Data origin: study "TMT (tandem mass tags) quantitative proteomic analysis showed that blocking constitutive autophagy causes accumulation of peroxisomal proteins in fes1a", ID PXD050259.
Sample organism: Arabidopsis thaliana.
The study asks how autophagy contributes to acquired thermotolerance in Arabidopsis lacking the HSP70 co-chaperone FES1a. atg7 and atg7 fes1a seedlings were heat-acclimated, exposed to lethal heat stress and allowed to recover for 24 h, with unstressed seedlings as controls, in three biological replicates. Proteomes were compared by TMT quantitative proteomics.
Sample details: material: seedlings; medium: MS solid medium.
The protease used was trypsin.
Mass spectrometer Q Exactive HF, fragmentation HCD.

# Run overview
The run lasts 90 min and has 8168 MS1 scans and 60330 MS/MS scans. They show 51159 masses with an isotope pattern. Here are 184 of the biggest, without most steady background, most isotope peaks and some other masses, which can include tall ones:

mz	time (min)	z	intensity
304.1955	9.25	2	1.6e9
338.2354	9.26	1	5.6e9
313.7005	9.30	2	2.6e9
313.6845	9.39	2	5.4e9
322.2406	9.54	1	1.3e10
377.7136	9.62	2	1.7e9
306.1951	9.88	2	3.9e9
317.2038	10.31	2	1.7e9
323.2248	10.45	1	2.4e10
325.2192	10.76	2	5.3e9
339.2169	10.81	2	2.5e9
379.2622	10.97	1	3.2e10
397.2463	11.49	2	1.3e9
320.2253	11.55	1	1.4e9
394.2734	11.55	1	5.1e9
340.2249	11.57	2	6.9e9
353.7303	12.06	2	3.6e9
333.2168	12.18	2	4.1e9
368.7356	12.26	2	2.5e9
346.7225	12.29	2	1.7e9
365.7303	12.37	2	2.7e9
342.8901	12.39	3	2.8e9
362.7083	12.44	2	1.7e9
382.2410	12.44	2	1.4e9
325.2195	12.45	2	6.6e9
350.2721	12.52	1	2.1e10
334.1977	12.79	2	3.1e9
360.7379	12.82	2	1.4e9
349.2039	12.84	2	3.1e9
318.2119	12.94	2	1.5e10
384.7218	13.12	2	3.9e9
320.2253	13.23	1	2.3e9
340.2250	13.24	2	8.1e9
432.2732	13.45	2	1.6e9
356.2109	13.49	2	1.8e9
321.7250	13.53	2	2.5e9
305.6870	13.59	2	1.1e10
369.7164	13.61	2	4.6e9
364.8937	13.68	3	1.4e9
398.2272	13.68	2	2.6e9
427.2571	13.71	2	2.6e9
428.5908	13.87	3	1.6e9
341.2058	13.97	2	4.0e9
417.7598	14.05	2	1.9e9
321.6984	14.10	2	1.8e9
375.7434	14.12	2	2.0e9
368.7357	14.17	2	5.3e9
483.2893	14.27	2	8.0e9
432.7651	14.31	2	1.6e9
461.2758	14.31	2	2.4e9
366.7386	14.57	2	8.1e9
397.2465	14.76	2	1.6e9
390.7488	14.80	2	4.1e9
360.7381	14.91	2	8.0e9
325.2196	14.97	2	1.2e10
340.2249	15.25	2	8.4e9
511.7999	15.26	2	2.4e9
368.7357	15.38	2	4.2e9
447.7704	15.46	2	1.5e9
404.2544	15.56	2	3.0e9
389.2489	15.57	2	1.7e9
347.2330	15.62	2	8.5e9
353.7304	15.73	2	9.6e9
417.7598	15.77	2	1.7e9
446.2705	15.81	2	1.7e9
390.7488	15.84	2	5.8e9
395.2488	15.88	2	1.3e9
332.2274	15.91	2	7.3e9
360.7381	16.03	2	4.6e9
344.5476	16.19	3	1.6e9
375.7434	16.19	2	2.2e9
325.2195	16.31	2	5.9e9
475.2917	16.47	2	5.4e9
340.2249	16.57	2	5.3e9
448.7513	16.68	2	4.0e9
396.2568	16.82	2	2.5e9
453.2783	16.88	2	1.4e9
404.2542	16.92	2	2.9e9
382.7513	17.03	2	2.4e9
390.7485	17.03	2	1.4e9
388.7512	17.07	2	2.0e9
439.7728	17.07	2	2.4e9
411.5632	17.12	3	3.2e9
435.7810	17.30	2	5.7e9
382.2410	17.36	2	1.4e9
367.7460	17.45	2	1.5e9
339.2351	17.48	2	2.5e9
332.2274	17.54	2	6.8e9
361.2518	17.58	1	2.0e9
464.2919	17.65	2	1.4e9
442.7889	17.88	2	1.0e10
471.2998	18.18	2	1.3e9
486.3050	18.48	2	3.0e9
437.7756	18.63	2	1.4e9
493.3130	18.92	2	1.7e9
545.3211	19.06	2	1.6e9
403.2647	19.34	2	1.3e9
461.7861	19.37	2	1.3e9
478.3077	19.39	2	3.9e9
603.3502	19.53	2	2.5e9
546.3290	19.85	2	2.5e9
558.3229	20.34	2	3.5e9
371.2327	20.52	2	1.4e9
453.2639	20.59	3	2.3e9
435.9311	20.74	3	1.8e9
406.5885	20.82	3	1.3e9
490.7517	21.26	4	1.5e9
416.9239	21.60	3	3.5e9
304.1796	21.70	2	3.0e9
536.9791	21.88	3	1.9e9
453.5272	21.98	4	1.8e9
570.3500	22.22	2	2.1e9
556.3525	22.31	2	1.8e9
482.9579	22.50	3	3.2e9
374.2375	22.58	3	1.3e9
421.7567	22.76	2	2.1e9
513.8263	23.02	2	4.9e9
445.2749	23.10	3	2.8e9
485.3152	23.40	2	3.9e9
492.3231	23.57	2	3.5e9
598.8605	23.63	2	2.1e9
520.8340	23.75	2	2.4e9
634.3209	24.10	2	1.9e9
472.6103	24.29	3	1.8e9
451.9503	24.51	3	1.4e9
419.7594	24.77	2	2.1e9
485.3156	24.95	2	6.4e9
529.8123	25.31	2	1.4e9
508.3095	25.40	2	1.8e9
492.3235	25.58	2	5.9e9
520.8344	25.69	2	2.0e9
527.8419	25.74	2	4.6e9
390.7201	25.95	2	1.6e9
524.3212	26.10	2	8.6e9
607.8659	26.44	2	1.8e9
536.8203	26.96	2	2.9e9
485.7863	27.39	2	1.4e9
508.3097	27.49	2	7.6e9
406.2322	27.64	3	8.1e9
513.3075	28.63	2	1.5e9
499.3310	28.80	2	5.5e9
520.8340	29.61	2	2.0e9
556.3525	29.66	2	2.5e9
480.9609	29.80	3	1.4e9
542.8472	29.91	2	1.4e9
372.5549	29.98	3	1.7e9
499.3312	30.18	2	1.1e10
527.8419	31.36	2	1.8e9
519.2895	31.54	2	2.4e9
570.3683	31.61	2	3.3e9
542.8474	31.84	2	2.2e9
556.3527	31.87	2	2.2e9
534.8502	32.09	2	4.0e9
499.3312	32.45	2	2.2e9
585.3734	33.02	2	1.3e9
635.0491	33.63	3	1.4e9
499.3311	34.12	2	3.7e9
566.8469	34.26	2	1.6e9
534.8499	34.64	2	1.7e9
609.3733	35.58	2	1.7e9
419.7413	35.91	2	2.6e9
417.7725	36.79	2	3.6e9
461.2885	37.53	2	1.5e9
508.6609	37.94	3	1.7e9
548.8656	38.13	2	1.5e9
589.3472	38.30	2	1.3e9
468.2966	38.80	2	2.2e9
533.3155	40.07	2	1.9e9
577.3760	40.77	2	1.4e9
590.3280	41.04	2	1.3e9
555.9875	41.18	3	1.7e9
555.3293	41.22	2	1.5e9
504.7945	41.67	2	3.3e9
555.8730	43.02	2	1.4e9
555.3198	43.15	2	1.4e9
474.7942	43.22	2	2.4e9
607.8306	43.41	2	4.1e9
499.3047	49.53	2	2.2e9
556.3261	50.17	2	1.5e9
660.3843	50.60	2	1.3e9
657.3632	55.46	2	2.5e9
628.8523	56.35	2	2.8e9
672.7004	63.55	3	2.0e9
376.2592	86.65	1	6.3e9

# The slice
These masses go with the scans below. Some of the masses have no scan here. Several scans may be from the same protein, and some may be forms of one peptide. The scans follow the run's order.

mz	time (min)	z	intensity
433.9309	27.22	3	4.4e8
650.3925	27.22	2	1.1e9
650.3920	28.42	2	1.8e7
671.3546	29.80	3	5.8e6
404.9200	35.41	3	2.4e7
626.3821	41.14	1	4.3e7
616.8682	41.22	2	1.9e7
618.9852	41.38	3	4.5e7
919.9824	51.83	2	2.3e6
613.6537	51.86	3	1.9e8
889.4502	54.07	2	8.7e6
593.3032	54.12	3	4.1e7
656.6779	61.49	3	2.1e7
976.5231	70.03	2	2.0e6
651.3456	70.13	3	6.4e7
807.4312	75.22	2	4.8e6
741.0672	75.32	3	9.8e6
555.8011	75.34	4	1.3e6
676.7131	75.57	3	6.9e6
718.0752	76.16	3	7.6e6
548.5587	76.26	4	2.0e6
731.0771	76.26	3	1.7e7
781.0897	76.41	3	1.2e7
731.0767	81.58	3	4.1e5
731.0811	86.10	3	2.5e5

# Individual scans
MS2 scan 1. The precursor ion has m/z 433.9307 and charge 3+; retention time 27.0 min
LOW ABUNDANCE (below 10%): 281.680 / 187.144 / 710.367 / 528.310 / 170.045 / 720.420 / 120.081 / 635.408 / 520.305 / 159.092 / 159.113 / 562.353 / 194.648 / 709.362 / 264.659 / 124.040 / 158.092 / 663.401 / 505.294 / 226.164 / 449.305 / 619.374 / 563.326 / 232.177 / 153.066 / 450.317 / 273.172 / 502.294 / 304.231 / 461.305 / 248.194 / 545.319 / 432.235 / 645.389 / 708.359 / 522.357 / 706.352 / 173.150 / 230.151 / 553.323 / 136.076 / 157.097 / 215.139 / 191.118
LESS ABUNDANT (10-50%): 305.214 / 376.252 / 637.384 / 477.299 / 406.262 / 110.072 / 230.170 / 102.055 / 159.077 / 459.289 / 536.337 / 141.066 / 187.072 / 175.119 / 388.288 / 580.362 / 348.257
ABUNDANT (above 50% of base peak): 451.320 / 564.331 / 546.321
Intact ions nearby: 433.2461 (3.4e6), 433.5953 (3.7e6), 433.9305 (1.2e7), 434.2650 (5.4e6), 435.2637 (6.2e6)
ID: (+304.21)-ATSVGEK(+304.21)
Confidence in the match: near certain
Protein: Heat shock 70 kDa protein 1 (HSP70-1, P22953) (or a close relative)
Matched peaks: 451.320 = y1+ | 226.164 = y1++ | 580.362 = y2+ | 637.384 = y3+ | 376.252 = b1+ | 477.299 = b2+ | 564.331 = b3+ | 663.401 = b4+ | 720.420 = b5+ | 562.353 = y2-H2O+ | 281.680 = y2-H2O++ | 619.374 = y3-H2O+ | 459.289 = b2-H2O+ | 546.321 = b3-H2O+ | 645.389 = b4-H2O+ | 348.257 = a1+ | 449.305 = a2+ | 536.337 = a3+ | 635.408 = a4+ | 157.097 = int VG | 159.077 = int GE-CO | 187.072 = int GE | 102.055 = immonium E | 305.214 = cleaved tag

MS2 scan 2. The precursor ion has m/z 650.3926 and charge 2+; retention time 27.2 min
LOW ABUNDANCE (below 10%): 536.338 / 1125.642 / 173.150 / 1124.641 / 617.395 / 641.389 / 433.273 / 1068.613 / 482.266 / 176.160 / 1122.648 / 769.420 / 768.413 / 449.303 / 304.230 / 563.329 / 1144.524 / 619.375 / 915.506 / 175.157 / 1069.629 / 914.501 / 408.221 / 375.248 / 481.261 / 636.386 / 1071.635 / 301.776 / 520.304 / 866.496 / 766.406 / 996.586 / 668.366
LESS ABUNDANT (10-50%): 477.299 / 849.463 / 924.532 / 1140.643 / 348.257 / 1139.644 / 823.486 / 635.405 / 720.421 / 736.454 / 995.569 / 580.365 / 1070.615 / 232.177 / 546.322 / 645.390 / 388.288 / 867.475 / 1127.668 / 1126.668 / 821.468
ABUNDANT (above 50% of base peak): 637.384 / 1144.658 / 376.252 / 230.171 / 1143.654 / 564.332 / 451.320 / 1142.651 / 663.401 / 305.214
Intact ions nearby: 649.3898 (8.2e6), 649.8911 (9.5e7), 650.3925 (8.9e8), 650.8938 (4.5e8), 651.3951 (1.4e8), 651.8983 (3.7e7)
The same neutral mass as scan 1, in a different charge state and at about the same time. Shared peaks include that scan's b1+, b2+, b3+, b4+, b5+, y1+, y2+ and y3+.
ID: (+304.21)-ATSVGEK(+304.21)
Confidence in the match: near certain
Protein: Heat shock 70 kDa protein 1 (HSP70-1, P22953) (or a close relative)
Matched peaks: 451.320 = y1+ | 580.365 = y2+ | 637.384 = y3+ | 736.454 = y4+ | 823.486 = y5+ | 924.532 = y6+ | 376.252 = b1+ | 477.299 = b2+ | 564.332 = b3+ | 663.401 = b4+ | 720.421 = b5+ | 849.463 = b6+ | 619.375 = y3-H2O+ | 546.322 = b3-H2O+ | 645.390 = b4-H2O+ | 348.257 = a1+ | 449.303 = a2+ | 536.338 = a3+ | 635.405 = a4+ | 821.468 = a6+ | 641.389 = precursor-H2O++ | 305.214 = cleaved tag

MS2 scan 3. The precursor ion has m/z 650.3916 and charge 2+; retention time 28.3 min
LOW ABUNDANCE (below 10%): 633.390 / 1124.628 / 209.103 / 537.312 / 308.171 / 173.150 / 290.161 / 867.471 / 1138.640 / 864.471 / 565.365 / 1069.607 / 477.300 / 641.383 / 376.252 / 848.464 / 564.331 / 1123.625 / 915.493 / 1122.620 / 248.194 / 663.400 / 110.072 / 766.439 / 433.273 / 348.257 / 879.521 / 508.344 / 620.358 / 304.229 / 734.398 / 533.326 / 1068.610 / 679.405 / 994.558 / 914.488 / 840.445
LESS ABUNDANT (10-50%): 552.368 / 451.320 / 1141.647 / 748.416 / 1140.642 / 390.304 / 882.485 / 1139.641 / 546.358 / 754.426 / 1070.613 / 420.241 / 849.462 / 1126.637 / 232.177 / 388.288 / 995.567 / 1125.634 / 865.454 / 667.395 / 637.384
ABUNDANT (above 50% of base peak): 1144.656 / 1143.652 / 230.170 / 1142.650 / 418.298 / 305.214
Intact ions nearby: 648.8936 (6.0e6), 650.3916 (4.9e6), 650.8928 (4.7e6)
ID: (+304.21)-ATSVGEK(+304.21)
Confidence in the match: long shot
Competing matches: (+304.21)-LSTGGEK(+304.21) - long shot
More than one peptide fits the precursor and some of the fragments.
Protein: Heat shock 70 kDa protein 1 (HSP70-1, P22953) (or a close relative), if the peptide is right
Matched peaks (best match): 451.320 = y1+ | 637.384 = y3+ | 376.252 = b1+ | 477.300 = b2+ | 564.331 = b3+ | 663.400 = b4+ | 849.462 = b6+ | 620.358 = y3-NH3+ | 348.257 = a1+ | 641.383 = precursor-H2O++ | 305.214 = cleaved tag

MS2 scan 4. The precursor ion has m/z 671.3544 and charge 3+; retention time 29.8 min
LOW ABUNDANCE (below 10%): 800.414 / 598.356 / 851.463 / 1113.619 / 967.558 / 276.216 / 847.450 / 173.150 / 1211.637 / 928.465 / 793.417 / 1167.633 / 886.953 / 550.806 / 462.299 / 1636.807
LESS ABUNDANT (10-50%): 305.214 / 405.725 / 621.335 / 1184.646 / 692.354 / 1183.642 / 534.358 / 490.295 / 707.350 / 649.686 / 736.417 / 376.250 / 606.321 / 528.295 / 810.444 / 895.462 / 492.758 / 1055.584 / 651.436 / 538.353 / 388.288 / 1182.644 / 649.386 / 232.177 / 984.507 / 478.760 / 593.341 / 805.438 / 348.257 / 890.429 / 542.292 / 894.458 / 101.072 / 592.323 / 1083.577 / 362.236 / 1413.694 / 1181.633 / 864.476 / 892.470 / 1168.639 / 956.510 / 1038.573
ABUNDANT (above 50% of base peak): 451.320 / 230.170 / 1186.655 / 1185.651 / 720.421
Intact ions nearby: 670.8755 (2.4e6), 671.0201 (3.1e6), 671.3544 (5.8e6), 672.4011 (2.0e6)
ID: (+304.21)-RFSDSSVQSDM(+15.99)K(+304.21) selected as M+1
Confidence in the match: near certain
Protein: Heat shock 70 kDa protein 1 (HSP70-1, P22953)
Matched peaks: 451.320 = y1+ | 598.356 = y2+ | 800.414 = y4+ | 928.465 = y5+ | 810.444 = b4+ | 405.725 = b4++ | 984.507 = b6+ | 492.758 = b6++ | 1083.577 = b7+ | 542.292 = b7++ | 1211.637 = b8+ | 606.321 = b8++ | 1413.694 = b10+ | 707.350 = b10++ | 534.358 = y2-CH4SO+ | 649.386 = y3-CH4SO+ | 736.417 = y4-CH4SO+ | 864.476 = y5-CH4SO+ | 793.417 = b4-NH3+ | 956.510 = a6+ | 1055.584 = a7+ | 1183.642 = a8+ | 649.686 = precursor-CH4SO+++ | 101.072 = immonium Q | 305.214 = cleaved tag | 1184.646 = a8+ isotope

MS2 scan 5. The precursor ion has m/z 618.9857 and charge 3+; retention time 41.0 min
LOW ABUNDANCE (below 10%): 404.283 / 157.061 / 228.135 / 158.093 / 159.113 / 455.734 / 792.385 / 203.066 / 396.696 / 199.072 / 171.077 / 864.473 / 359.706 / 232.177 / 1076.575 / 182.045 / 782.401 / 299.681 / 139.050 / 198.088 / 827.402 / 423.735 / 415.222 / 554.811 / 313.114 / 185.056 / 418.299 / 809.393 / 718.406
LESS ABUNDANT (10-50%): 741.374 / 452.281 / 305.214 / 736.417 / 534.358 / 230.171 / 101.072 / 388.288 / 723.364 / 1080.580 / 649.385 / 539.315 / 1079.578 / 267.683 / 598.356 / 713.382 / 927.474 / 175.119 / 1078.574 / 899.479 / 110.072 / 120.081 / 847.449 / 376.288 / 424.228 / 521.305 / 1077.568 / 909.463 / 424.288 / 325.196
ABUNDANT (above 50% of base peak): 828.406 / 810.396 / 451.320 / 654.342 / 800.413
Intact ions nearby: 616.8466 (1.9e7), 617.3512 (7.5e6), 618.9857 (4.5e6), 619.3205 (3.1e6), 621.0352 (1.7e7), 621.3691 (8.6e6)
ID: (+304.21)-FSDSSVQSDM(+15.99)K(+304.21)
Confidence in the match: near certain
Protein: Heat shock 70 kDa protein 1 (HSP70-1, P22953)
Matched peaks: 451.320 = y1+ | 598.356 = y2+ | 299.681 = y2++ | 713.382 = y3+ | 800.413 = y4+ | 452.281 = b1+ | 539.315 = b2+ | 654.342 = b3+ | 741.374 = b4+ | 828.406 = b5+ | 927.474 = b6+ | 534.358 = y2-CH4SO+ | 267.683 = y2-CH4SO++ | 649.385 = y3-CH4SO+ | 736.417 = y4-CH4SO+ | 782.401 = y4-H2O+ | 864.473 = y5-CH4SO+ | 455.734 = y5-H2O++ | 521.305 = b2-H2O+ | 723.364 = b4-H2O+ | 810.396 = b5-H2O+ | 909.463 = b6-H2O+ | 424.288 = a1+ | 899.479 = a6+ | 185.056 = int SD-H2O | 203.066 = int SD | 228.135 = int VQ | 101.072 = immonium Q | 120.081 = immonium F | 305.214 = cleaved tag

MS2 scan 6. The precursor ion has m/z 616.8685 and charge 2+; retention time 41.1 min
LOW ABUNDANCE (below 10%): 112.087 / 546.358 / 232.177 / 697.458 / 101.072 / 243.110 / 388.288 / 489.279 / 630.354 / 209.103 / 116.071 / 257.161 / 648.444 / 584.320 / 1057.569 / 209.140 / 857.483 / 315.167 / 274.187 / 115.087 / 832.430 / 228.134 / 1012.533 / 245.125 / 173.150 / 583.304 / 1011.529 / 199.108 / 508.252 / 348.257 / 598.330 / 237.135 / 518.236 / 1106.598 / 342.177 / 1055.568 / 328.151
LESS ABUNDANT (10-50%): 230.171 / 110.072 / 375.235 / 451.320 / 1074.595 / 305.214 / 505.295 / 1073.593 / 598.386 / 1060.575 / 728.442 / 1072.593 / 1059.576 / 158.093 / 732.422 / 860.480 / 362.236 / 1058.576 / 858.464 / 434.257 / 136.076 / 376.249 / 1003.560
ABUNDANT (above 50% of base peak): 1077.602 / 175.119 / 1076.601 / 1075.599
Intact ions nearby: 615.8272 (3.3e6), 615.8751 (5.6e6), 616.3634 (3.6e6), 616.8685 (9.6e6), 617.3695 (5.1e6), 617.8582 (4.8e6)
ID: (+304.21)-AELNQVVR
Confidence in the match: near certain
Protein: Rhodanese-like/PpiC domain-containing protein 12, chloroplastic (At5g19370, Q93WI0)
Matched peaks: 175.119 = y1+ | 274.187 = y2+ | 728.442 = y6+ | 857.483 = y7+ | 376.249 = b1+ | 505.295 = b2+ | 732.422 = b4+ | 860.480 = b5+ | 158.093 = y1-NH3+ | 257.161 = y2-NH3+ | 598.330 = y5-NH3+ | 348.257 = a1+ | 342.177 = int NQV | 101.072 = immonium Q | 112.087 = immonium R-NH3 | 305.214 = cleaved tag
Likely interfering peptide: (+304.21)-GPNGLDLSR/2 at m/z 616.85, with 375.235 = y3+ | 630.354 = b4+ | 858.464 = b6+ | 1058.576 = b8+

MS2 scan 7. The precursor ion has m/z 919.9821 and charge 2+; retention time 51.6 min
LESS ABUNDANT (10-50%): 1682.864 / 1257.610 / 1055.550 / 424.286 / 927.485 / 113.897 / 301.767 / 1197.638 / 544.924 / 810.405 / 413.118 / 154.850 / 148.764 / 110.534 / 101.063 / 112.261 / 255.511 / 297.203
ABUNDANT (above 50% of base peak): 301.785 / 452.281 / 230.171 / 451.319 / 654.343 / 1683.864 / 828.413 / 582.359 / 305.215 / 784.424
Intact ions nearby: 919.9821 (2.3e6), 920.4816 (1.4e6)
Relative to scan 5, the neutral mass is about 15.99 Da lighter. The peaks in common include that scan's b1+, b3+, b5+, b6+ and y1+. Moved by the same mass: that scan's y2+ to 582.359, y4+ to 784.424.
ID: (+304.21)-FSDSSVQSDMK(+304.21)
Confidence in the match: very likely
Protein: Heat shock 70 kDa protein 1 (HSP70-1, P22953)
Matched peaks: 451.319 = y1+ | 582.359 = y2+ | 784.424 = y4+ | 452.281 = b1+ | 654.343 = b3+ | 828.413 = b5+ | 927.485 = b6+ | 1055.550 = b7+ | 1257.610 = b9+ | 810.405 = b5-H2O+ | 424.286 = a1+ | 305.215 = cleaved tag

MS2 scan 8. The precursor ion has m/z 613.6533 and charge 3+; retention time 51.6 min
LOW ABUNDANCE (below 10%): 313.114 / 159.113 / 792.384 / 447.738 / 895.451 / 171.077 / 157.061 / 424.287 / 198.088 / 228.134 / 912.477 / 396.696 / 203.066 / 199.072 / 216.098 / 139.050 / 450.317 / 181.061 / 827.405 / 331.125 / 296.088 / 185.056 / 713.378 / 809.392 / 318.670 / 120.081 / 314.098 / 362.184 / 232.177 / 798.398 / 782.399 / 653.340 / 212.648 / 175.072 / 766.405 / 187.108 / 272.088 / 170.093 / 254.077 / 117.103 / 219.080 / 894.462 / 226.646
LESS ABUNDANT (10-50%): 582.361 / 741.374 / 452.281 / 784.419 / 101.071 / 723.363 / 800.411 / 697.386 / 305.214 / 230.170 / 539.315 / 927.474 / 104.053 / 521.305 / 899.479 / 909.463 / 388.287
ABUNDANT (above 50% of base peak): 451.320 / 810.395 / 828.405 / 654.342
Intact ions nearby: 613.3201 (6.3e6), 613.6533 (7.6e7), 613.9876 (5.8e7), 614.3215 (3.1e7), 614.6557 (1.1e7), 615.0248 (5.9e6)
The same neutral mass as scan 7, at another charge and at about the same time. Recurring here: scan 7's b1+, b3+, b5+, b6+, y1+, y2+ and y4+.
ID: (+304.21)-FSDSSVQSDMK(+304.21)
Confidence in the match: near certain
Protein: Heat shock 70 kDa protein 1 (HSP70-1, P22953)
Matched peaks: 451.320 = y1+ | 582.361 = y2+ | 697.386 = y3+ | 784.419 = y4+ | 912.477 = y5+ | 452.281 = b1+ | 539.315 = b2+ | 654.342 = b3+ | 741.374 = b4+ | 828.405 = b5+ | 927.474 = b6+ | 766.405 = y4-H2O+ | 894.462 = y5-H2O+ | 895.451 = y5-NH3+ | 447.738 = y5-H2O++ | 521.305 = b2-H2O+ | 723.363 = b4-H2O+ | 810.395 = b5-H2O+ | 909.463 = b6-H2O+ | 424.287 = a1+ | 713.378 = a4+ | 800.411 = a5+ | 899.479 = a6+ | 157.061 = int SS-H2O | 159.113 = int SV-CO | 175.072 = int SS | 185.056 = int SD-H2O | 187.108 = int SV | 198.088 = int QS-H2O | 203.066 = int SD | 216.098 = int QS | 228.134 = int VQ | 313.114 = int QSD-H2O | 331.125 = int QSD | 101.071 = immonium Q | 104.053 = immonium M | 120.081 = immonium F | 305.214 = cleaved tag

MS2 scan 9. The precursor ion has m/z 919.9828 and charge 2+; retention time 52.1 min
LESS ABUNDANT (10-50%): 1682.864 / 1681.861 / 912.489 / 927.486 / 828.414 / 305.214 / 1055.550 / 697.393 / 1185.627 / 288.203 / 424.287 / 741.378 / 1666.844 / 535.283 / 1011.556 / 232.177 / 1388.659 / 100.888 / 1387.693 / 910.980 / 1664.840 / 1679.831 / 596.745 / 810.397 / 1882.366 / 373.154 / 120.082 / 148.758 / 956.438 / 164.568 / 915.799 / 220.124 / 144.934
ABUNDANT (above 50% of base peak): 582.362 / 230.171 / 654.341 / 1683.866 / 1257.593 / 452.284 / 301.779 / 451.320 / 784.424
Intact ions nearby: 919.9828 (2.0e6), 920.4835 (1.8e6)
Same precursor as scan 7. Shared peaks include scan 7's b3+, b5+, b6+, b7+, b9+, y1+, y2+ and y4+.
ID: (+304.21)-FSDSSVQSDMK(+304.21)
Confidence in the match: very likely
Protein: Heat shock 70 kDa protein 1 (HSP70-1, P22953)
Matched peaks: 451.320 = y1+ | 582.362 = y2+ | 697.393 = y3+ | 784.424 = y4+ | 912.489 = y5+ | 1011.556 = y6+ | 1185.627 = y8+ | 1387.693 = y10+ | 452.284 = b1+ | 654.341 = b3+ | 741.378 = b4+ | 828.414 = b5+ | 927.486 = b6+ | 1055.550 = b7+ | 1257.593 = b9+ | 1388.659 = b10+ | 810.397 = b5-H2O+ | 424.287 = a1+ | 910.980 = precursor-H2O++ | 120.082 = immonium F

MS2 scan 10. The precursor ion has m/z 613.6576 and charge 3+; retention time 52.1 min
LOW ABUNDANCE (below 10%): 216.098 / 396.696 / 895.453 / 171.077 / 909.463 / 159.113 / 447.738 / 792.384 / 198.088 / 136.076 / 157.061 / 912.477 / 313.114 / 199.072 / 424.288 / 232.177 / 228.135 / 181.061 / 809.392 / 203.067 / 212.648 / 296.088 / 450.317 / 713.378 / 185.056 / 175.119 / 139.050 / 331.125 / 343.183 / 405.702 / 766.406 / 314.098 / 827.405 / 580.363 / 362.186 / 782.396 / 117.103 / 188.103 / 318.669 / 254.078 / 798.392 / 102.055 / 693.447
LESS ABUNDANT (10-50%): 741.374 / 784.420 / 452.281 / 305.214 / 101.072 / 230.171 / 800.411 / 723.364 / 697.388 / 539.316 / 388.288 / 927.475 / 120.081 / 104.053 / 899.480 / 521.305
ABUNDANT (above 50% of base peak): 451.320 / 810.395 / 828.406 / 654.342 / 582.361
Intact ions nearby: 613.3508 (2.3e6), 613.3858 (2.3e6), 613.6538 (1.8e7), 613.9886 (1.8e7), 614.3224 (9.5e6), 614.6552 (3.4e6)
Same neutral mass as scan 9, at another charge and at about the same time. The peaks in common include that scan's b4+, b5+, b6+, y1+, y2+, y3+, y4+ and y5+.
ID: (+304.21)-FSDSSVQSDMK(+304.21)
Confidence in the match: very likely
Protein: Heat shock 70 kDa protein 1 (HSP70-1, P22953)
Matched peaks: 451.320 = y1+ | 582.361 = y2+ | 697.388 = y3+ | 784.420 = y4+ | 912.477 = y5+ | 452.281 = b1+ | 539.316 = b2+ | 654.342 = b3+ | 741.374 = b4+ | 828.406 = b5+ | 927.475 = b6+ | 766.406 = y4-H2O+ | 895.453 = y5-NH3+ | 447.738 = y5-H2O++ | 521.305 = b2-H2O+ | 723.364 = b4-H2O+ | 810.395 = b5-H2O+ | 909.463 = b6-H2O+ | 424.288 = a1+ | 713.378 = a4+ | 800.411 = a5+ | 899.480 = a6+ | 185.056 = int SD-H2O | 188.103 = int QS-CO | 198.088 = int QS-H2O | 203.067 = int SD | 216.098 = int QS | 228.135 = int VQ | 313.114 = int QSD-H2O | 331.125 = int QSD | 101.072 = immonium Q | 104.053 = immonium M | 120.081 = immonium F | 305.214 = cleaved tag

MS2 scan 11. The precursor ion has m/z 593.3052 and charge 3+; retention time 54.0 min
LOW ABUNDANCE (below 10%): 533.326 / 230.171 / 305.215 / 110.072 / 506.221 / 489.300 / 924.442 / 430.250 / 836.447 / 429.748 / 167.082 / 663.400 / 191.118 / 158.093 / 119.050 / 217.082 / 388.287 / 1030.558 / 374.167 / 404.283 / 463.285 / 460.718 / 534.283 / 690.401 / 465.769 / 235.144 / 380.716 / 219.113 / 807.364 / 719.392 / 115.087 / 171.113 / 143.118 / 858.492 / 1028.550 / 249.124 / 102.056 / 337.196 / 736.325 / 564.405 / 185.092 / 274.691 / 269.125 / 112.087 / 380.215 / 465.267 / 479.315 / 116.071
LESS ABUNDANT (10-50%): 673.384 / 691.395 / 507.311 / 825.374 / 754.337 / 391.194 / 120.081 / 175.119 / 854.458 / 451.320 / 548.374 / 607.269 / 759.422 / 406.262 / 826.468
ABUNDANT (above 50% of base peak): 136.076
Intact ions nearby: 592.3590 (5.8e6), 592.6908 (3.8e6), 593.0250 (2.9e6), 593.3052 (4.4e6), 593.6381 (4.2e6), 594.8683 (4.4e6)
ID: (+304.21)-TTPSYVAFTDSER
Confidence in the match: near certain
Protein: Heat shock 70 kDa protein 1 (HSP70-1, P22953) (or a close relative)
Matched peaks: 175.119 = y1+ | 391.194 = y3+ | 506.221 = y4+ | 607.269 = y5+ | 754.337 = y6+ | 825.374 = y7+ | 924.442 = y8+ | 406.262 = b1+ | 507.311 = b2+ | 691.395 = b4+ | 854.458 = b5+ | 158.093 = y1-NH3+ | 374.167 = y3-NH3+ | 736.325 = y6-H2O+ | 807.364 = y7-H2O+ | 489.300 = b2-H2O+ | 673.384 = b4-H2O+ | 836.447 = b5-H2O+ | 479.315 = a2+ | 663.400 = a4+ | 826.468 = a5+ | 143.118 = int VA-CO | 167.082 = int PS-H2O | 171.113 = int VA | 185.092 = int PS | 191.118 = int AF-CO | 217.082 = int TD | 219.113 = int AF | 249.124 = int FT | 102.056 = immonium E | 112.087 = immonium R-NH3 | 120.081 = immonium F | 136.076 = immonium Y | 305.215 = cleaved tag

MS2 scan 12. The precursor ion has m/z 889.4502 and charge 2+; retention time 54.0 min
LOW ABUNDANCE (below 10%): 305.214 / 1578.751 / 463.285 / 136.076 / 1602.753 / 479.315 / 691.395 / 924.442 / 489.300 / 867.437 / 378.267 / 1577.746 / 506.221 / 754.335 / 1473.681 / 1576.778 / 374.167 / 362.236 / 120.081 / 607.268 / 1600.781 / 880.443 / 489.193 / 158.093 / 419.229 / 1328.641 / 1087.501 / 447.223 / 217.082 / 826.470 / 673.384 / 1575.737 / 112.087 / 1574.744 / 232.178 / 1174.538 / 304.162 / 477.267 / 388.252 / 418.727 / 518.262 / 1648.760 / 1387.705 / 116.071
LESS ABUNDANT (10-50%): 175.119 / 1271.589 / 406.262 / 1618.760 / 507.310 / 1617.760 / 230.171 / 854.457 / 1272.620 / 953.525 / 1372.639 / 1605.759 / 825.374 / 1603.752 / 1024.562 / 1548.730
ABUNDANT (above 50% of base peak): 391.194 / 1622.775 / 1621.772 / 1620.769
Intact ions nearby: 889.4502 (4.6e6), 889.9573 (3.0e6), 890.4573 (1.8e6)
Same neutral mass as scan 11, at another charge and at about the same time. Shared peaks include that scan's b5+, y1+, y3+, y4+, y5+, y6+, y7+ and y8+.
ID: (+304.21)-TTPSYVAFTDSER
Confidence in the match: near certain
Protein: Heat shock 70 kDa protein 1 (HSP70-1, P22953) (or a close relative)
Matched peaks: 175.119 = y1+ | 304.162 = y2+ | 391.194 = y3+ | 506.221 = y4+ | 607.268 = y5+ | 754.335 = y6+ | 825.374 = y7+ | 924.442 = y8+ | 1087.501 = y9+ | 1174.538 = y10+ | 1271.589 = y11+ | 1372.639 = y12+ | 406.262 = b1+ | 507.310 = b2+ | 691.395 = b4+ | 854.457 = b5+ | 953.525 = b6+ | 1024.562 = b7+ | 1387.705 = b10+ | 158.093 = y1-NH3+ | 374.167 = y3-NH3+ | 489.193 = y4-NH3+ | 489.300 = b2-H2O+ | 673.384 = b4-H2O+ | 378.267 = a1+ | 479.315 = a2+ | 880.443 = precursor-H2O++ | 217.082 = int TD | 419.229 = int VAFT | 447.223 = int PSYV | 518.262 = int PSYVA | 112.087 = immonium R-NH3 | 120.081 = immonium F | 136.076 = immonium Y | 305.214 = cleaved tag

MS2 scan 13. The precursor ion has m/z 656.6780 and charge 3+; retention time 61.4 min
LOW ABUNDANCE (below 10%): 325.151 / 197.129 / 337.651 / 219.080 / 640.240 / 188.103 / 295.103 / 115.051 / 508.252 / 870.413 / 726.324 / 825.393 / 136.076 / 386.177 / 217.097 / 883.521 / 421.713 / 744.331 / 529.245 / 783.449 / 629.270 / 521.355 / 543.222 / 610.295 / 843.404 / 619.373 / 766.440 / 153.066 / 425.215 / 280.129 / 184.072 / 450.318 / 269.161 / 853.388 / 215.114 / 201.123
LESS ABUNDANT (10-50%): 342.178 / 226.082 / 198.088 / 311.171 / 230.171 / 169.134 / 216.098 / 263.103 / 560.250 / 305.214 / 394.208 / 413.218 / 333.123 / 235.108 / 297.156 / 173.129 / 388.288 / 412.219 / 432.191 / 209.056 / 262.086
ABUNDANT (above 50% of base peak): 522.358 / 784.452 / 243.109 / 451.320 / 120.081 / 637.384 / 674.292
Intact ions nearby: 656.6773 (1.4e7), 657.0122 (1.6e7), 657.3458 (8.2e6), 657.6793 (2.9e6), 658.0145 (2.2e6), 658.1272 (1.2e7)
ID: NQVAM(+15.99)NPVNTVFDAK(+304.21)
Confidence in the match: near certain
Protein: Heat shock 70 kDa protein 1 (HSP70-1, P22953) (or a close relative)
Matched peaks: 451.320 = y1+ | 522.358 = y2+ | 637.384 = y3+ | 784.452 = y4+ | 883.521 = y5+ | 243.109 = b2+ | 342.178 = b3+ | 413.218 = b4+ | 560.250 = b5+ | 674.292 = b6+ | 870.413 = b8+ | 619.373 = y3-H2O+ | 766.440 = y4-H2O+ | 226.082 = b2-NH3+ | 325.151 = b3-NH3+ | 543.222 = b5-NH3+ | 610.295 = b6-CH4SO+ | 853.388 = b8-NH3+ | 215.114 = a2+ | 169.134 = int PV-CO | 173.129 = int TV-CO | 188.103 = int NT-CO | 197.129 = int PV | 198.088 = int NT-H2O | 201.123 = int TV | 216.098 = int NT | 219.080 = int AM(+15.99) | 235.108 = int FD-CO | 262.086 = int M(+15.99)N | 263.103 = int FD | 311.171 = int NPV | 333.123 = int AM(+15.99)N | 412.219 = int PVNT | 425.215 = int NPVN | 432.191 = int VAM(+15.99)N | 120.081 = immonium F | 305.214 = cleaved tag

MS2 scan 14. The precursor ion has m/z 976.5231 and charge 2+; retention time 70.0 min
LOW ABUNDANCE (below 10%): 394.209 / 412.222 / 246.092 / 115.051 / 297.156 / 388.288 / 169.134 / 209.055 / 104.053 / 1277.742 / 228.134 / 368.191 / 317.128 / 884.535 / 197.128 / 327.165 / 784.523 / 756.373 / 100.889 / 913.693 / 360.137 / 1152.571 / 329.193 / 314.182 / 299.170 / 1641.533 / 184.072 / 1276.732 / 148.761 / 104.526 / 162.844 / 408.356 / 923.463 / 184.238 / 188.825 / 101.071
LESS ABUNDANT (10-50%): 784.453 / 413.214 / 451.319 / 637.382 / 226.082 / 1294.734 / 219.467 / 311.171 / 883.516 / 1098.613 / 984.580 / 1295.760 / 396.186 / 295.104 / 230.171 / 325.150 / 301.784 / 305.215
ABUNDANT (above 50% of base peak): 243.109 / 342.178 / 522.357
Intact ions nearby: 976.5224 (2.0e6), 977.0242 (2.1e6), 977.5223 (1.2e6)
Compared with scan 13, the neutral mass is about 15.98 Da lighter. Recurring here: scan 13's b2+, b3+, b4+, y1+, y2+, y3+, y4+ and y5+.
ID: NQVAMNPVNTVFDAK(+304.21)
Confidence in the match: very likely
Protein: Heat shock 70 kDa protein 1 (HSP70-1, P22953) (or a close relative)
Matched peaks: 451.319 = y1+ | 522.357 = y2+ | 637.382 = y3+ | 784.453 = y4+ | 883.516 = y5+ | 1098.613 = y7+ | 1294.734 = y9+ | 243.109 = b2+ | 342.178 = b3+ | 413.214 = b4+ | 1276.732 = y9-H2O+ | 226.082 = b2-NH3+ | 325.150 = b3-NH3+ | 396.186 = b4-NH3+ | 314.182 = a3+ | 169.134 = int PV-CO | 197.128 = int PV | 228.134 = int QV | 246.092 = int MN | 299.170 = int QVA | 311.171 = int NPV | 317.128 = int AMN | 412.222 = int PVNT | 101.071 = immonium Q | 104.053 = immonium M | 305.215 = cleaved tag | 1277.742 = y9-H2O+ isotope

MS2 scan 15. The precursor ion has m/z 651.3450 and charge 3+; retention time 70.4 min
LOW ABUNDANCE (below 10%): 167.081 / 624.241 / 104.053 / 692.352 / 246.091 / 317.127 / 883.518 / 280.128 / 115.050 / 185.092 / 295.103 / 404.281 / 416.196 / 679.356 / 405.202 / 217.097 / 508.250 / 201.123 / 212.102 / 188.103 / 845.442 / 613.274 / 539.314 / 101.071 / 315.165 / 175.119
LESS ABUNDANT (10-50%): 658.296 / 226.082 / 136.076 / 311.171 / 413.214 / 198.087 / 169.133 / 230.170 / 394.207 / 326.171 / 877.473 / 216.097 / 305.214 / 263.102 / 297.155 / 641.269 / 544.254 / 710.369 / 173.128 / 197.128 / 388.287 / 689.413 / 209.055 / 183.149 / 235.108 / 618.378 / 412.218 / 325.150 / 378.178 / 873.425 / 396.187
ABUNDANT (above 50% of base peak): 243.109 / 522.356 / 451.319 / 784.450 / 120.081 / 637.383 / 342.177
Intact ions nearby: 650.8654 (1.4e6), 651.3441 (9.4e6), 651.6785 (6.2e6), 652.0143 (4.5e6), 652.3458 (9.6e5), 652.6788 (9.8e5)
Same neutral mass as scan 14, in a different charge state and at about the same time. Recurring here: scan 14's b2+, b3+, b4+, y1+, y2+, y3+, y4+ and y5+.
ID: NQVAMNPVNTVFDAK(+304.21)
Confidence in the match: near certain
Protein: Heat shock 70 kDa protein 1 (HSP70-1, P22953) (or a close relative)
Matched peaks: 451.319 = y1+ | 522.356 = y2+ | 637.383 = y3+ | 784.450 = y4+ | 883.518 = y5+ | 243.109 = b2+ | 342.177 = b3+ | 413.214 = b4+ | 544.254 = b5+ | 658.296 = b6+ | 226.082 = b2-NH3+ | 325.150 = b3-NH3+ | 396.187 = b4-NH3+ | 641.269 = b6-NH3+ | 169.133 = int PV-CO | 173.128 = int TV-CO | 188.103 = int NT-CO | 197.128 = int PV | 198.087 = int NT-H2O | 201.123 = int TV | 212.102 = int NP | 216.097 = int NT | 235.108 = int FD-CO | 246.091 = int MN | 263.102 = int FD | 297.155 = int VNT-H2O | 311.171 = int NPV | 315.165 = int VNT | 317.127 = int AMN | 412.218 = int PVNT | 416.196 = int VAMN | 101.071 = immonium Q | 104.053 = immonium M | 120.081 = immonium F | 305.214 = cleaved tag

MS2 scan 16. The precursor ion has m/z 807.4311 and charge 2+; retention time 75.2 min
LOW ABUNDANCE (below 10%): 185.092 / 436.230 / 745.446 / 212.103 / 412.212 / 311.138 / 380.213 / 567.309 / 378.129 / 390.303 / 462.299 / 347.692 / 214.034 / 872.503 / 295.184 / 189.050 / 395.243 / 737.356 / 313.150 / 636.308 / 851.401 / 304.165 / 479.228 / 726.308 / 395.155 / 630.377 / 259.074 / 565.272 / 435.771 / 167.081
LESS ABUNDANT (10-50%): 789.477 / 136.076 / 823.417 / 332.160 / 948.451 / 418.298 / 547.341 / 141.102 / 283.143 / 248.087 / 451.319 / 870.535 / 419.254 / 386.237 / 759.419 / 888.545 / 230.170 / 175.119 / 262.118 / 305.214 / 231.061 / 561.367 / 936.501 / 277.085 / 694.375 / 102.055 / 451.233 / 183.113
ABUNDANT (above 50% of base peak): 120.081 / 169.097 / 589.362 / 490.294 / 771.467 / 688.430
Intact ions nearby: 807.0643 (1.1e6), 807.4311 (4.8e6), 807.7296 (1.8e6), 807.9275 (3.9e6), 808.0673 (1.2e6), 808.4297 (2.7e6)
ID: (+304.21)-NAVVTVPAYFND
Confidence in the match: near certain
Protein: Heat shock 70 kDa protein 1 (HSP70-1, P22953) (or a close relative)
Matched peaks: 248.087 = y2+ | 395.155 = y3+ | 726.308 = y6+ | 419.254 = b1+ | 490.294 = b2+ | 589.362 = b3+ | 688.430 = b4+ | 789.477 = b5+ | 888.545 = b6+ | 231.061 = y2-NH3+ | 378.129 = y3-NH3+ | 771.467 = b5-H2O+ | 870.535 = b6-H2O+ | 462.299 = a2+ | 561.367 = a3+ | 141.102 = int PA-CO | 169.097 = int PA | 262.118 = int FN | 283.143 = int YF-CO | 311.138 = int YF | 332.160 = int PAY | 479.228 = int PAYF | 120.081 = immonium F | 136.076 = immonium Y | 305.214 = cleaved tag

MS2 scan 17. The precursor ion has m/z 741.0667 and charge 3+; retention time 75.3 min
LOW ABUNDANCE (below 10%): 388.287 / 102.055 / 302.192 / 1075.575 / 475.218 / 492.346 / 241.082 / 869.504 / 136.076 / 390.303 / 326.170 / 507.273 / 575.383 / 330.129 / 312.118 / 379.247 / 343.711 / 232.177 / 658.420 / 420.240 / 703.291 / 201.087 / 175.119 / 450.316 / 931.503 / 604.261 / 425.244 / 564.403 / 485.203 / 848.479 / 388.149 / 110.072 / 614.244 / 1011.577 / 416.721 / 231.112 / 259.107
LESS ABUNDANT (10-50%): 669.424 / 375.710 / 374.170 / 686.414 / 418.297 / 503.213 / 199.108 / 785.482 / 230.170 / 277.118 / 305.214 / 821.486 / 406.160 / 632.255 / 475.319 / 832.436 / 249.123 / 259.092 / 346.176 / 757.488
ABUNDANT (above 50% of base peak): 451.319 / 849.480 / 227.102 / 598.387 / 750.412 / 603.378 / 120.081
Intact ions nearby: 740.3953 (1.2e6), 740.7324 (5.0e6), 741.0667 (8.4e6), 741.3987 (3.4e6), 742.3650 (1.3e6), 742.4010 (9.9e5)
ID: (+304.21)-LGQM(+15.99)VPEFEEAAFK(+304.21) selected as M+1
Confidence in the match: near certain
Protein: Rhodanese-like/PpiC domain-containing protein 12, chloroplastic (At5g19370, Q93WI0)
Matched peaks: 451.319 = y1+ | 598.387 = y2+ | 669.424 = y3+ | 869.504 = y5+ | 418.297 = b1+ | 475.319 = b2+ | 603.378 = b3+ | 750.412 = b4+ | 849.480 = b5+ | 1075.575 = b7+ | 686.414 = b4-CH4SO+ | 785.482 = b5-CH4SO+ | 1011.577 = b7-CH4SO+ | 390.303 = a1+ | 575.383 = a3+ | 821.486 = a5+ | 199.108 = int PE-CO | 201.087 = int EA | 227.102 = int PE | 241.082 = int EE-H2O | 249.123 = int EF-CO | 259.092 = int EE | 259.107 = int EF-H2O | 277.118 = int EF | 312.118 = int EEA-H2O | 326.170 = int VPE | 330.129 = int EEA | 374.170 = int PEF | 388.149 = int EFE-H2O | 406.160 = int EFE | 503.213 = int PEFE | 632.255 = int PEFEE | 703.291 = int PEFEEA | 102.055 = immonium E | 120.081 = immonium F | 305.214 = cleaved tag

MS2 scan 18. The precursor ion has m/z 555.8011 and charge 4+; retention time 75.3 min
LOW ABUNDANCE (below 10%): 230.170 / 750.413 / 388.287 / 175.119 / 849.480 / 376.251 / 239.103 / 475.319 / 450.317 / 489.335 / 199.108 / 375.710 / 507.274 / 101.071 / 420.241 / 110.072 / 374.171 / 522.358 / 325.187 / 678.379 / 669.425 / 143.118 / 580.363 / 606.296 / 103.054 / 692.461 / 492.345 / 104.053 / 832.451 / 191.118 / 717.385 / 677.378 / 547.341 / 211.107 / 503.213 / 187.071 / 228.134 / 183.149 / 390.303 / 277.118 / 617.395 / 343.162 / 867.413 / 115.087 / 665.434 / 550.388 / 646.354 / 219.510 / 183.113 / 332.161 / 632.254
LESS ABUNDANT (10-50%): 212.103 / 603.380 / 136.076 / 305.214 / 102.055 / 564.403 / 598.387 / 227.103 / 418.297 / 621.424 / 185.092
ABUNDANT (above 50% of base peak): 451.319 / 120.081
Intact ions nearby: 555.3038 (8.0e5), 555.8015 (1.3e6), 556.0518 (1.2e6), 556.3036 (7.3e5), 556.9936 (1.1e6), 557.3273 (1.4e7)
ID: (+304.21)-LGQM(+15.99)VPEFEEAAFK(+304.21)
Confidence in the match: near certain
Protein: Rhodanese-like/PpiC domain-containing protein 12, chloroplastic (At5g19370, Q93WI0)
Matched peaks: 451.319 = y1+ | 598.387 = y2+ | 669.425 = y3+ | 418.297 = b1+ | 475.319 = b2+ | 603.380 = b3+ | 750.413 = b4+ | 849.480 = b5+ | 832.451 = b5-NH3+ | 390.303 = a1+ | 199.108 = int PE-CO | 227.103 = int PE | 277.118 = int EF | 374.171 = int PEF | 503.213 = int PEFE | 632.254 = int PEFEE | 101.071 = immonium Q | 102.055 = immonium E | 104.053 = immonium M | 120.081 = immonium F | 305.214 = cleaved tag

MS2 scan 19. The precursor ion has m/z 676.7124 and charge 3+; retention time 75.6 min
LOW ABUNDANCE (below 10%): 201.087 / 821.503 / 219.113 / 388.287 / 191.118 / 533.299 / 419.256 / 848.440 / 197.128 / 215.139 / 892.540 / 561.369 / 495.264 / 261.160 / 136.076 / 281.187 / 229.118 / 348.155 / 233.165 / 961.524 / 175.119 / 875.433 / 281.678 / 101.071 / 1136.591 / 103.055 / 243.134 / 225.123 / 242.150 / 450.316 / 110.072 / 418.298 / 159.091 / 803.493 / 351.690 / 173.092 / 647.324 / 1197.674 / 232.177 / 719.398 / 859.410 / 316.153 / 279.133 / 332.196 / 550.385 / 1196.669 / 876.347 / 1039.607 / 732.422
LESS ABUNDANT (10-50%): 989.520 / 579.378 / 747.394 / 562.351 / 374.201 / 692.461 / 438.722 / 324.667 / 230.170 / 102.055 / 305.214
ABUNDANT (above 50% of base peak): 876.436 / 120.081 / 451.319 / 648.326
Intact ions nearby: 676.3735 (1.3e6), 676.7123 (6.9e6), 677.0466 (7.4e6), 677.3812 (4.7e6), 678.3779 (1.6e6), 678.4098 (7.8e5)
ID: (+304.21)-NNDVELFAELQK(+304.21)
Confidence in the match: near certain
Protein: Rhodanese-like/PpiC domain-containing protein 12, chloroplastic (At5g19370, Q93WI0)
Matched peaks: 451.319 = y1+ | 579.378 = y2+ | 692.461 = y3+ | 821.503 = y4+ | 892.540 = y5+ | 1039.607 = y6+ | 419.256 = b1+ | 533.299 = b2+ | 648.326 = b3+ | 747.394 = b4+ | 876.436 = b5+ | 989.520 = b6+ | 1136.591 = b7+ | 561.369 = y2-H2O+ | 562.351 = y2-NH3+ | 281.678 = y2-NH3++ | 803.493 = y4-H2O+ | 859.410 = b5-NH3+ | 719.398 = a4+ | 848.440 = a5+ | 961.524 = a6+ | 173.092 = int AE-CO | 191.118 = int FA-CO | 201.087 = int AE | 215.139 = int EL-CO | 219.113 = int FA | 225.123 = int EL-H2O | 229.118 = int VE | 233.165 = int LF-CO | 242.150 = int LQ | 243.134 = int EL | 261.160 = int LF | 332.196 = int LFA | 348.155 = int FAE | 101.071 = immonium Q | 102.055 = immonium E | 120.081 = immonium F | 305.214 = cleaved tag

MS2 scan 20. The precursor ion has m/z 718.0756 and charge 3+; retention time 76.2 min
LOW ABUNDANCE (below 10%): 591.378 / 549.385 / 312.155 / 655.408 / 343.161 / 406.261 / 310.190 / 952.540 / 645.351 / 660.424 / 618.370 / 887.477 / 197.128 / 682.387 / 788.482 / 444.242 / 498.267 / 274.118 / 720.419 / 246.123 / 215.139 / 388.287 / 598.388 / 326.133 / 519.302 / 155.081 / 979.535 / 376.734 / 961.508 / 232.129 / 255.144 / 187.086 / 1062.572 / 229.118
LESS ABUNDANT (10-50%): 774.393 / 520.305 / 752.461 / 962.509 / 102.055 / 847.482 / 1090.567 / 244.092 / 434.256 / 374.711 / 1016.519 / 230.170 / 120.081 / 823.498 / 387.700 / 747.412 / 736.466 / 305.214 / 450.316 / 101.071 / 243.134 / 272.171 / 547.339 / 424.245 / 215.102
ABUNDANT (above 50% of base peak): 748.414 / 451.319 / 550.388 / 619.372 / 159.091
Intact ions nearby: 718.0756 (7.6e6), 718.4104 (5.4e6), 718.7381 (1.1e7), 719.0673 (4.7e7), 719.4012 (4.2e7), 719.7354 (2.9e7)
ID: (+304.21)-EPNEIEIASLPGFK(+304.21)
Confidence in the match: near certain
Protein: Rhodanese-like/PpiC domain-containing protein 12, chloroplastic (At5g19370, Q93WI0)
Matched peaks: 451.319 = y1+ | 598.388 = y2+ | 655.408 = y3+ | 752.461 = y4+ | 376.734 = y4++ | 434.256 = b1+ | 645.351 = b3+ | 774.393 = b4+ | 887.477 = b5+ | 1016.519 = b6+ | 406.261 = a1+ | 102.055 = immonium E | 120.081 = immonium F | 305.214 = cleaved tag
Likely interfering peptide: (+304.21)-LELQQSLEQVALPEPR/3 at m/z 718.74, with 272.171 = y2+ | 498.267 = y4+ | 547.339 = b2+ | 660.424 = b3+ | 682.387 = y6+ | 788.482 = b4+

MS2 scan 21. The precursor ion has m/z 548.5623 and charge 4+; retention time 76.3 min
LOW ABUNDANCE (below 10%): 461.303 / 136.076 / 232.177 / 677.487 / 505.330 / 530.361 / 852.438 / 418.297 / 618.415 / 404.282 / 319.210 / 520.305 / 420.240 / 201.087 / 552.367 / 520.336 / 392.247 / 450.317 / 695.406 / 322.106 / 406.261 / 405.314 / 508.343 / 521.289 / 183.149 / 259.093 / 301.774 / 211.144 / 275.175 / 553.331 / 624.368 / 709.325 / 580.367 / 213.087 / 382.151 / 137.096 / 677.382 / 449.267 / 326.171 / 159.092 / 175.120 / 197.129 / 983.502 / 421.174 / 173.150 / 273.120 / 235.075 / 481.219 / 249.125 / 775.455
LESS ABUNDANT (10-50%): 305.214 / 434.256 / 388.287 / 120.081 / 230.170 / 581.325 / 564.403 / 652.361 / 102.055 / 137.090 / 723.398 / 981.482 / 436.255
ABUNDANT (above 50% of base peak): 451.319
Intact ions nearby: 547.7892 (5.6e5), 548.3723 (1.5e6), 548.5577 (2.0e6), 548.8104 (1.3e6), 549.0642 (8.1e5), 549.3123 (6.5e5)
ID: (+304.21)-EFAAEEISSM(+15.99)VLIK(+304.21)
Confidence in the match: near certain
Protein: Heat shock 70 kDa protein 1 (HSP70-1, P22953)
Matched peaks: 451.319 = y1+ | 564.403 = y2+ | 677.487 = y3+ | 434.256 = b1+ | 581.325 = b2+ | 652.361 = b3+ | 723.398 = b4+ | 852.438 = b5+ | 981.482 = b6+ | 406.261 = a1+ | 553.331 = a2+ | 624.368 = a3+ | 695.406 = a4+ | 201.087 = int AE | 235.075 = int SM(+15.99) | 259.093 = int EE | 322.106 = int SSM(+15.99) | 421.174 = int SSM(+15.99)V | 102.055 = immonium E | 120.081 = immonium F | 305.214 = cleaved tag

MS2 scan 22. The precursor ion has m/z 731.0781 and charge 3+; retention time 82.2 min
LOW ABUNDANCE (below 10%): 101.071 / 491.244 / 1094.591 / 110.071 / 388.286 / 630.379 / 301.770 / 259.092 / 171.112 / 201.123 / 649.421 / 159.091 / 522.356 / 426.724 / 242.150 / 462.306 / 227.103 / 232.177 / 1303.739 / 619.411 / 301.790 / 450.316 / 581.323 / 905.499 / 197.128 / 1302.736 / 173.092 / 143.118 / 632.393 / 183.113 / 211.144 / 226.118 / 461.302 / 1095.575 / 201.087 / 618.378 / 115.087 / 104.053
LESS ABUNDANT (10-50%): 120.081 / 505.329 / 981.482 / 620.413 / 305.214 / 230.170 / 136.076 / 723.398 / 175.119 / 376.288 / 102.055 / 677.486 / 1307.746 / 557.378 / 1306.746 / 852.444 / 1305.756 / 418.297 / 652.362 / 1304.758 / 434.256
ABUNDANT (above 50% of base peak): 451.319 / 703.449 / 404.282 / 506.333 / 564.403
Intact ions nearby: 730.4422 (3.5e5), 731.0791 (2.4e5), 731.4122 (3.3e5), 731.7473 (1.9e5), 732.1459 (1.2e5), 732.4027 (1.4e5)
Same neutral mass as scan 21, at another charge, but 6 min later. The peaks in common include that scan's b2+, b3+, b4+, b5+, b6+, y1+, y2+ and y3+.
ID: (+304.21)-EFAAEEISSM(+15.99)VLIK(+304.21)
Confidence in the match: near certain
Protein: Heat shock 70 kDa protein 1 (HSP70-1, P22953)
Matched peaks: 451.319 = y1+ | 564.403 = y2+ | 677.486 = y3+ | 434.256 = b1+ | 581.323 = b2+ | 652.362 = b3+ | 723.398 = b4+ | 852.444 = b5+ | 981.482 = b6+ | 102.055 = immonium E | 104.053 = immonium M | 120.081 = immonium F | 305.214 = cleaved tag

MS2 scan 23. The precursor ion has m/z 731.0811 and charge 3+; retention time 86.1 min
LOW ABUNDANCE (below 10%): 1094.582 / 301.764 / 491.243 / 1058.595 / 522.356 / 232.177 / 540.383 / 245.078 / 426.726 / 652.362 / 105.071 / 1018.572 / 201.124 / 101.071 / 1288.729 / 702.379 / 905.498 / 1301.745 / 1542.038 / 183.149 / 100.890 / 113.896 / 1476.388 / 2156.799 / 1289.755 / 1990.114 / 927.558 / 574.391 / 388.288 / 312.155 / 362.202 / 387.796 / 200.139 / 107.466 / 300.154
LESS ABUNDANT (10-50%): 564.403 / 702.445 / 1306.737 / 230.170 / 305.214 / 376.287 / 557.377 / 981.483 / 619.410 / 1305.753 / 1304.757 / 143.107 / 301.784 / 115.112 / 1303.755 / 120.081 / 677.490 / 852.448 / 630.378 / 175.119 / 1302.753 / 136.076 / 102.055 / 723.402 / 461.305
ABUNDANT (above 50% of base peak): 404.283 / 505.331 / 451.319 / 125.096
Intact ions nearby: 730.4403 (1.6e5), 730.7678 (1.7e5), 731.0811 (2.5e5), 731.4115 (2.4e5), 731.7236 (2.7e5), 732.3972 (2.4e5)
Same neutral mass as scan 21, in a different charge state, but 10 min later. Recurring here: scan 21's b3+, b4+, b5+, b6+, y1+, y2+ and y3+.
ID: (+304.21)-EFAAEEISSM(+15.99)VLIK(+304.21)
Confidence in the match: near certain
Protein: Heat shock 70 kDa protein 1 (HSP70-1, P22953)
Matched peaks: 451.319 = y1+ | 564.403 = y2+ | 677.490 = y3+ | 652.362 = b3+ | 723.402 = b4+ | 852.448 = b5+ | 981.483 = b6+ | 1094.582 = b7+ | 102.055 = immonium E | 120.081 = immonium F | 305.214 = cleaved tag

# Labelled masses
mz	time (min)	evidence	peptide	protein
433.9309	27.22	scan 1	(+304.21)-ATSVGEK(+304.21)	HSP70-1 (or a close relative)
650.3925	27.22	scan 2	(+304.21)-ATSVGEK(+304.21)	HSP70-1 (or a close relative)
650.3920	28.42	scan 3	(+304.21)-ATSVGEK(+304.21) (only a guess)	HSP70-1 (or a close relative), if the peptide is right
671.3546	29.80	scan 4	(+304.21)-RFSDSSVQSDM(+15.99)K(+304.21) selected as M+1	HSP70-1
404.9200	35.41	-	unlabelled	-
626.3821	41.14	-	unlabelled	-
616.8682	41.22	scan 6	(+304.21)-AELNQVVR	At5g19370
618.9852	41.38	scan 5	(+304.21)-FSDSSVQSDM(+15.99)K(+304.21)	HSP70-1
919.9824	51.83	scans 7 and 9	(+304.21)-FSDSSVQSDMK(+304.21)	HSP70-1
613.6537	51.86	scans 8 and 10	(+304.21)-FSDSSVQSDMK(+304.21)	HSP70-1
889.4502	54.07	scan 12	(+304.21)-TTPSYVAFTDSER	HSP70-1 (or a close relative)
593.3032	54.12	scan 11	(+304.21)-TTPSYVAFTDSER	HSP70-1 (or a close relative)
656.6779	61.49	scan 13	NQVAM(+15.99)NPVNTVFDAK(+304.21)	HSP70-1 (or a close relative)
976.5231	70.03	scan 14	NQVAMNPVNTVFDAK(+304.21)	HSP70-1 (or a close relative)
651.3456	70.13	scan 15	NQVAMNPVNTVFDAK(+304.21)	HSP70-1 (or a close relative)
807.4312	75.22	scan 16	(+304.21)-NAVVTVPAYFND	HSP70-1 (or a close relative)
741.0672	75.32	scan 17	(+304.21)-LGQM(+15.99)VPEFEEAAFK(+304.21) selected as M+1	At5g19370
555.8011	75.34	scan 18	(+304.21)-LGQM(+15.99)VPEFEEAAFK(+304.21)	At5g19370
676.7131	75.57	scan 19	(+304.21)-NNDVELFAELQK(+304.21)	At5g19370
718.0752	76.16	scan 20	(+304.21)-EPNEIEIASLPGFK(+304.21)	At5g19370
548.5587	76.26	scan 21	(+304.21)-EFAAEEISSM(+15.99)VLIK(+304.21)	HSP70-1
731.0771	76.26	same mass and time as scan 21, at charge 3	(+304.21)-EFAAEEISSM(+15.99)VLIK(+304.21)	HSP70-1
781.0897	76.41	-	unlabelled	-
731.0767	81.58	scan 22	(+304.21)-EFAAEEISSM(+15.99)VLIK(+304.21)	HSP70-1
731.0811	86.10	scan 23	(+304.21)-EFAAEEISSM(+15.99)VLIK(+304.21)	HSP70-1

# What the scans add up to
- Scans 1, 2, 4, 5, 7, 8, 9, 10, 11, 12, 13, 14, 15, 16, 21, 22 and 23: 7 peptides of Heat shock 70 kDa protein 1 (HSP70-1, P22953). These scans cover residues 40-52, 60-74, 80-91, 117-130, 145-156 and 193-199 of its 651 residues. 4 of the peptides could also come from a close relative. Scan 3 may belong here too.
- Scans 6, 17, 18, 19 and 20: 4 peptides of Rhodanese-like/PpiC domain-containing protein 12, chloroplastic (At5g19370, Q93WI0). These scans cover residues 105-116, 148-169 and 216-229 of its 299 residues.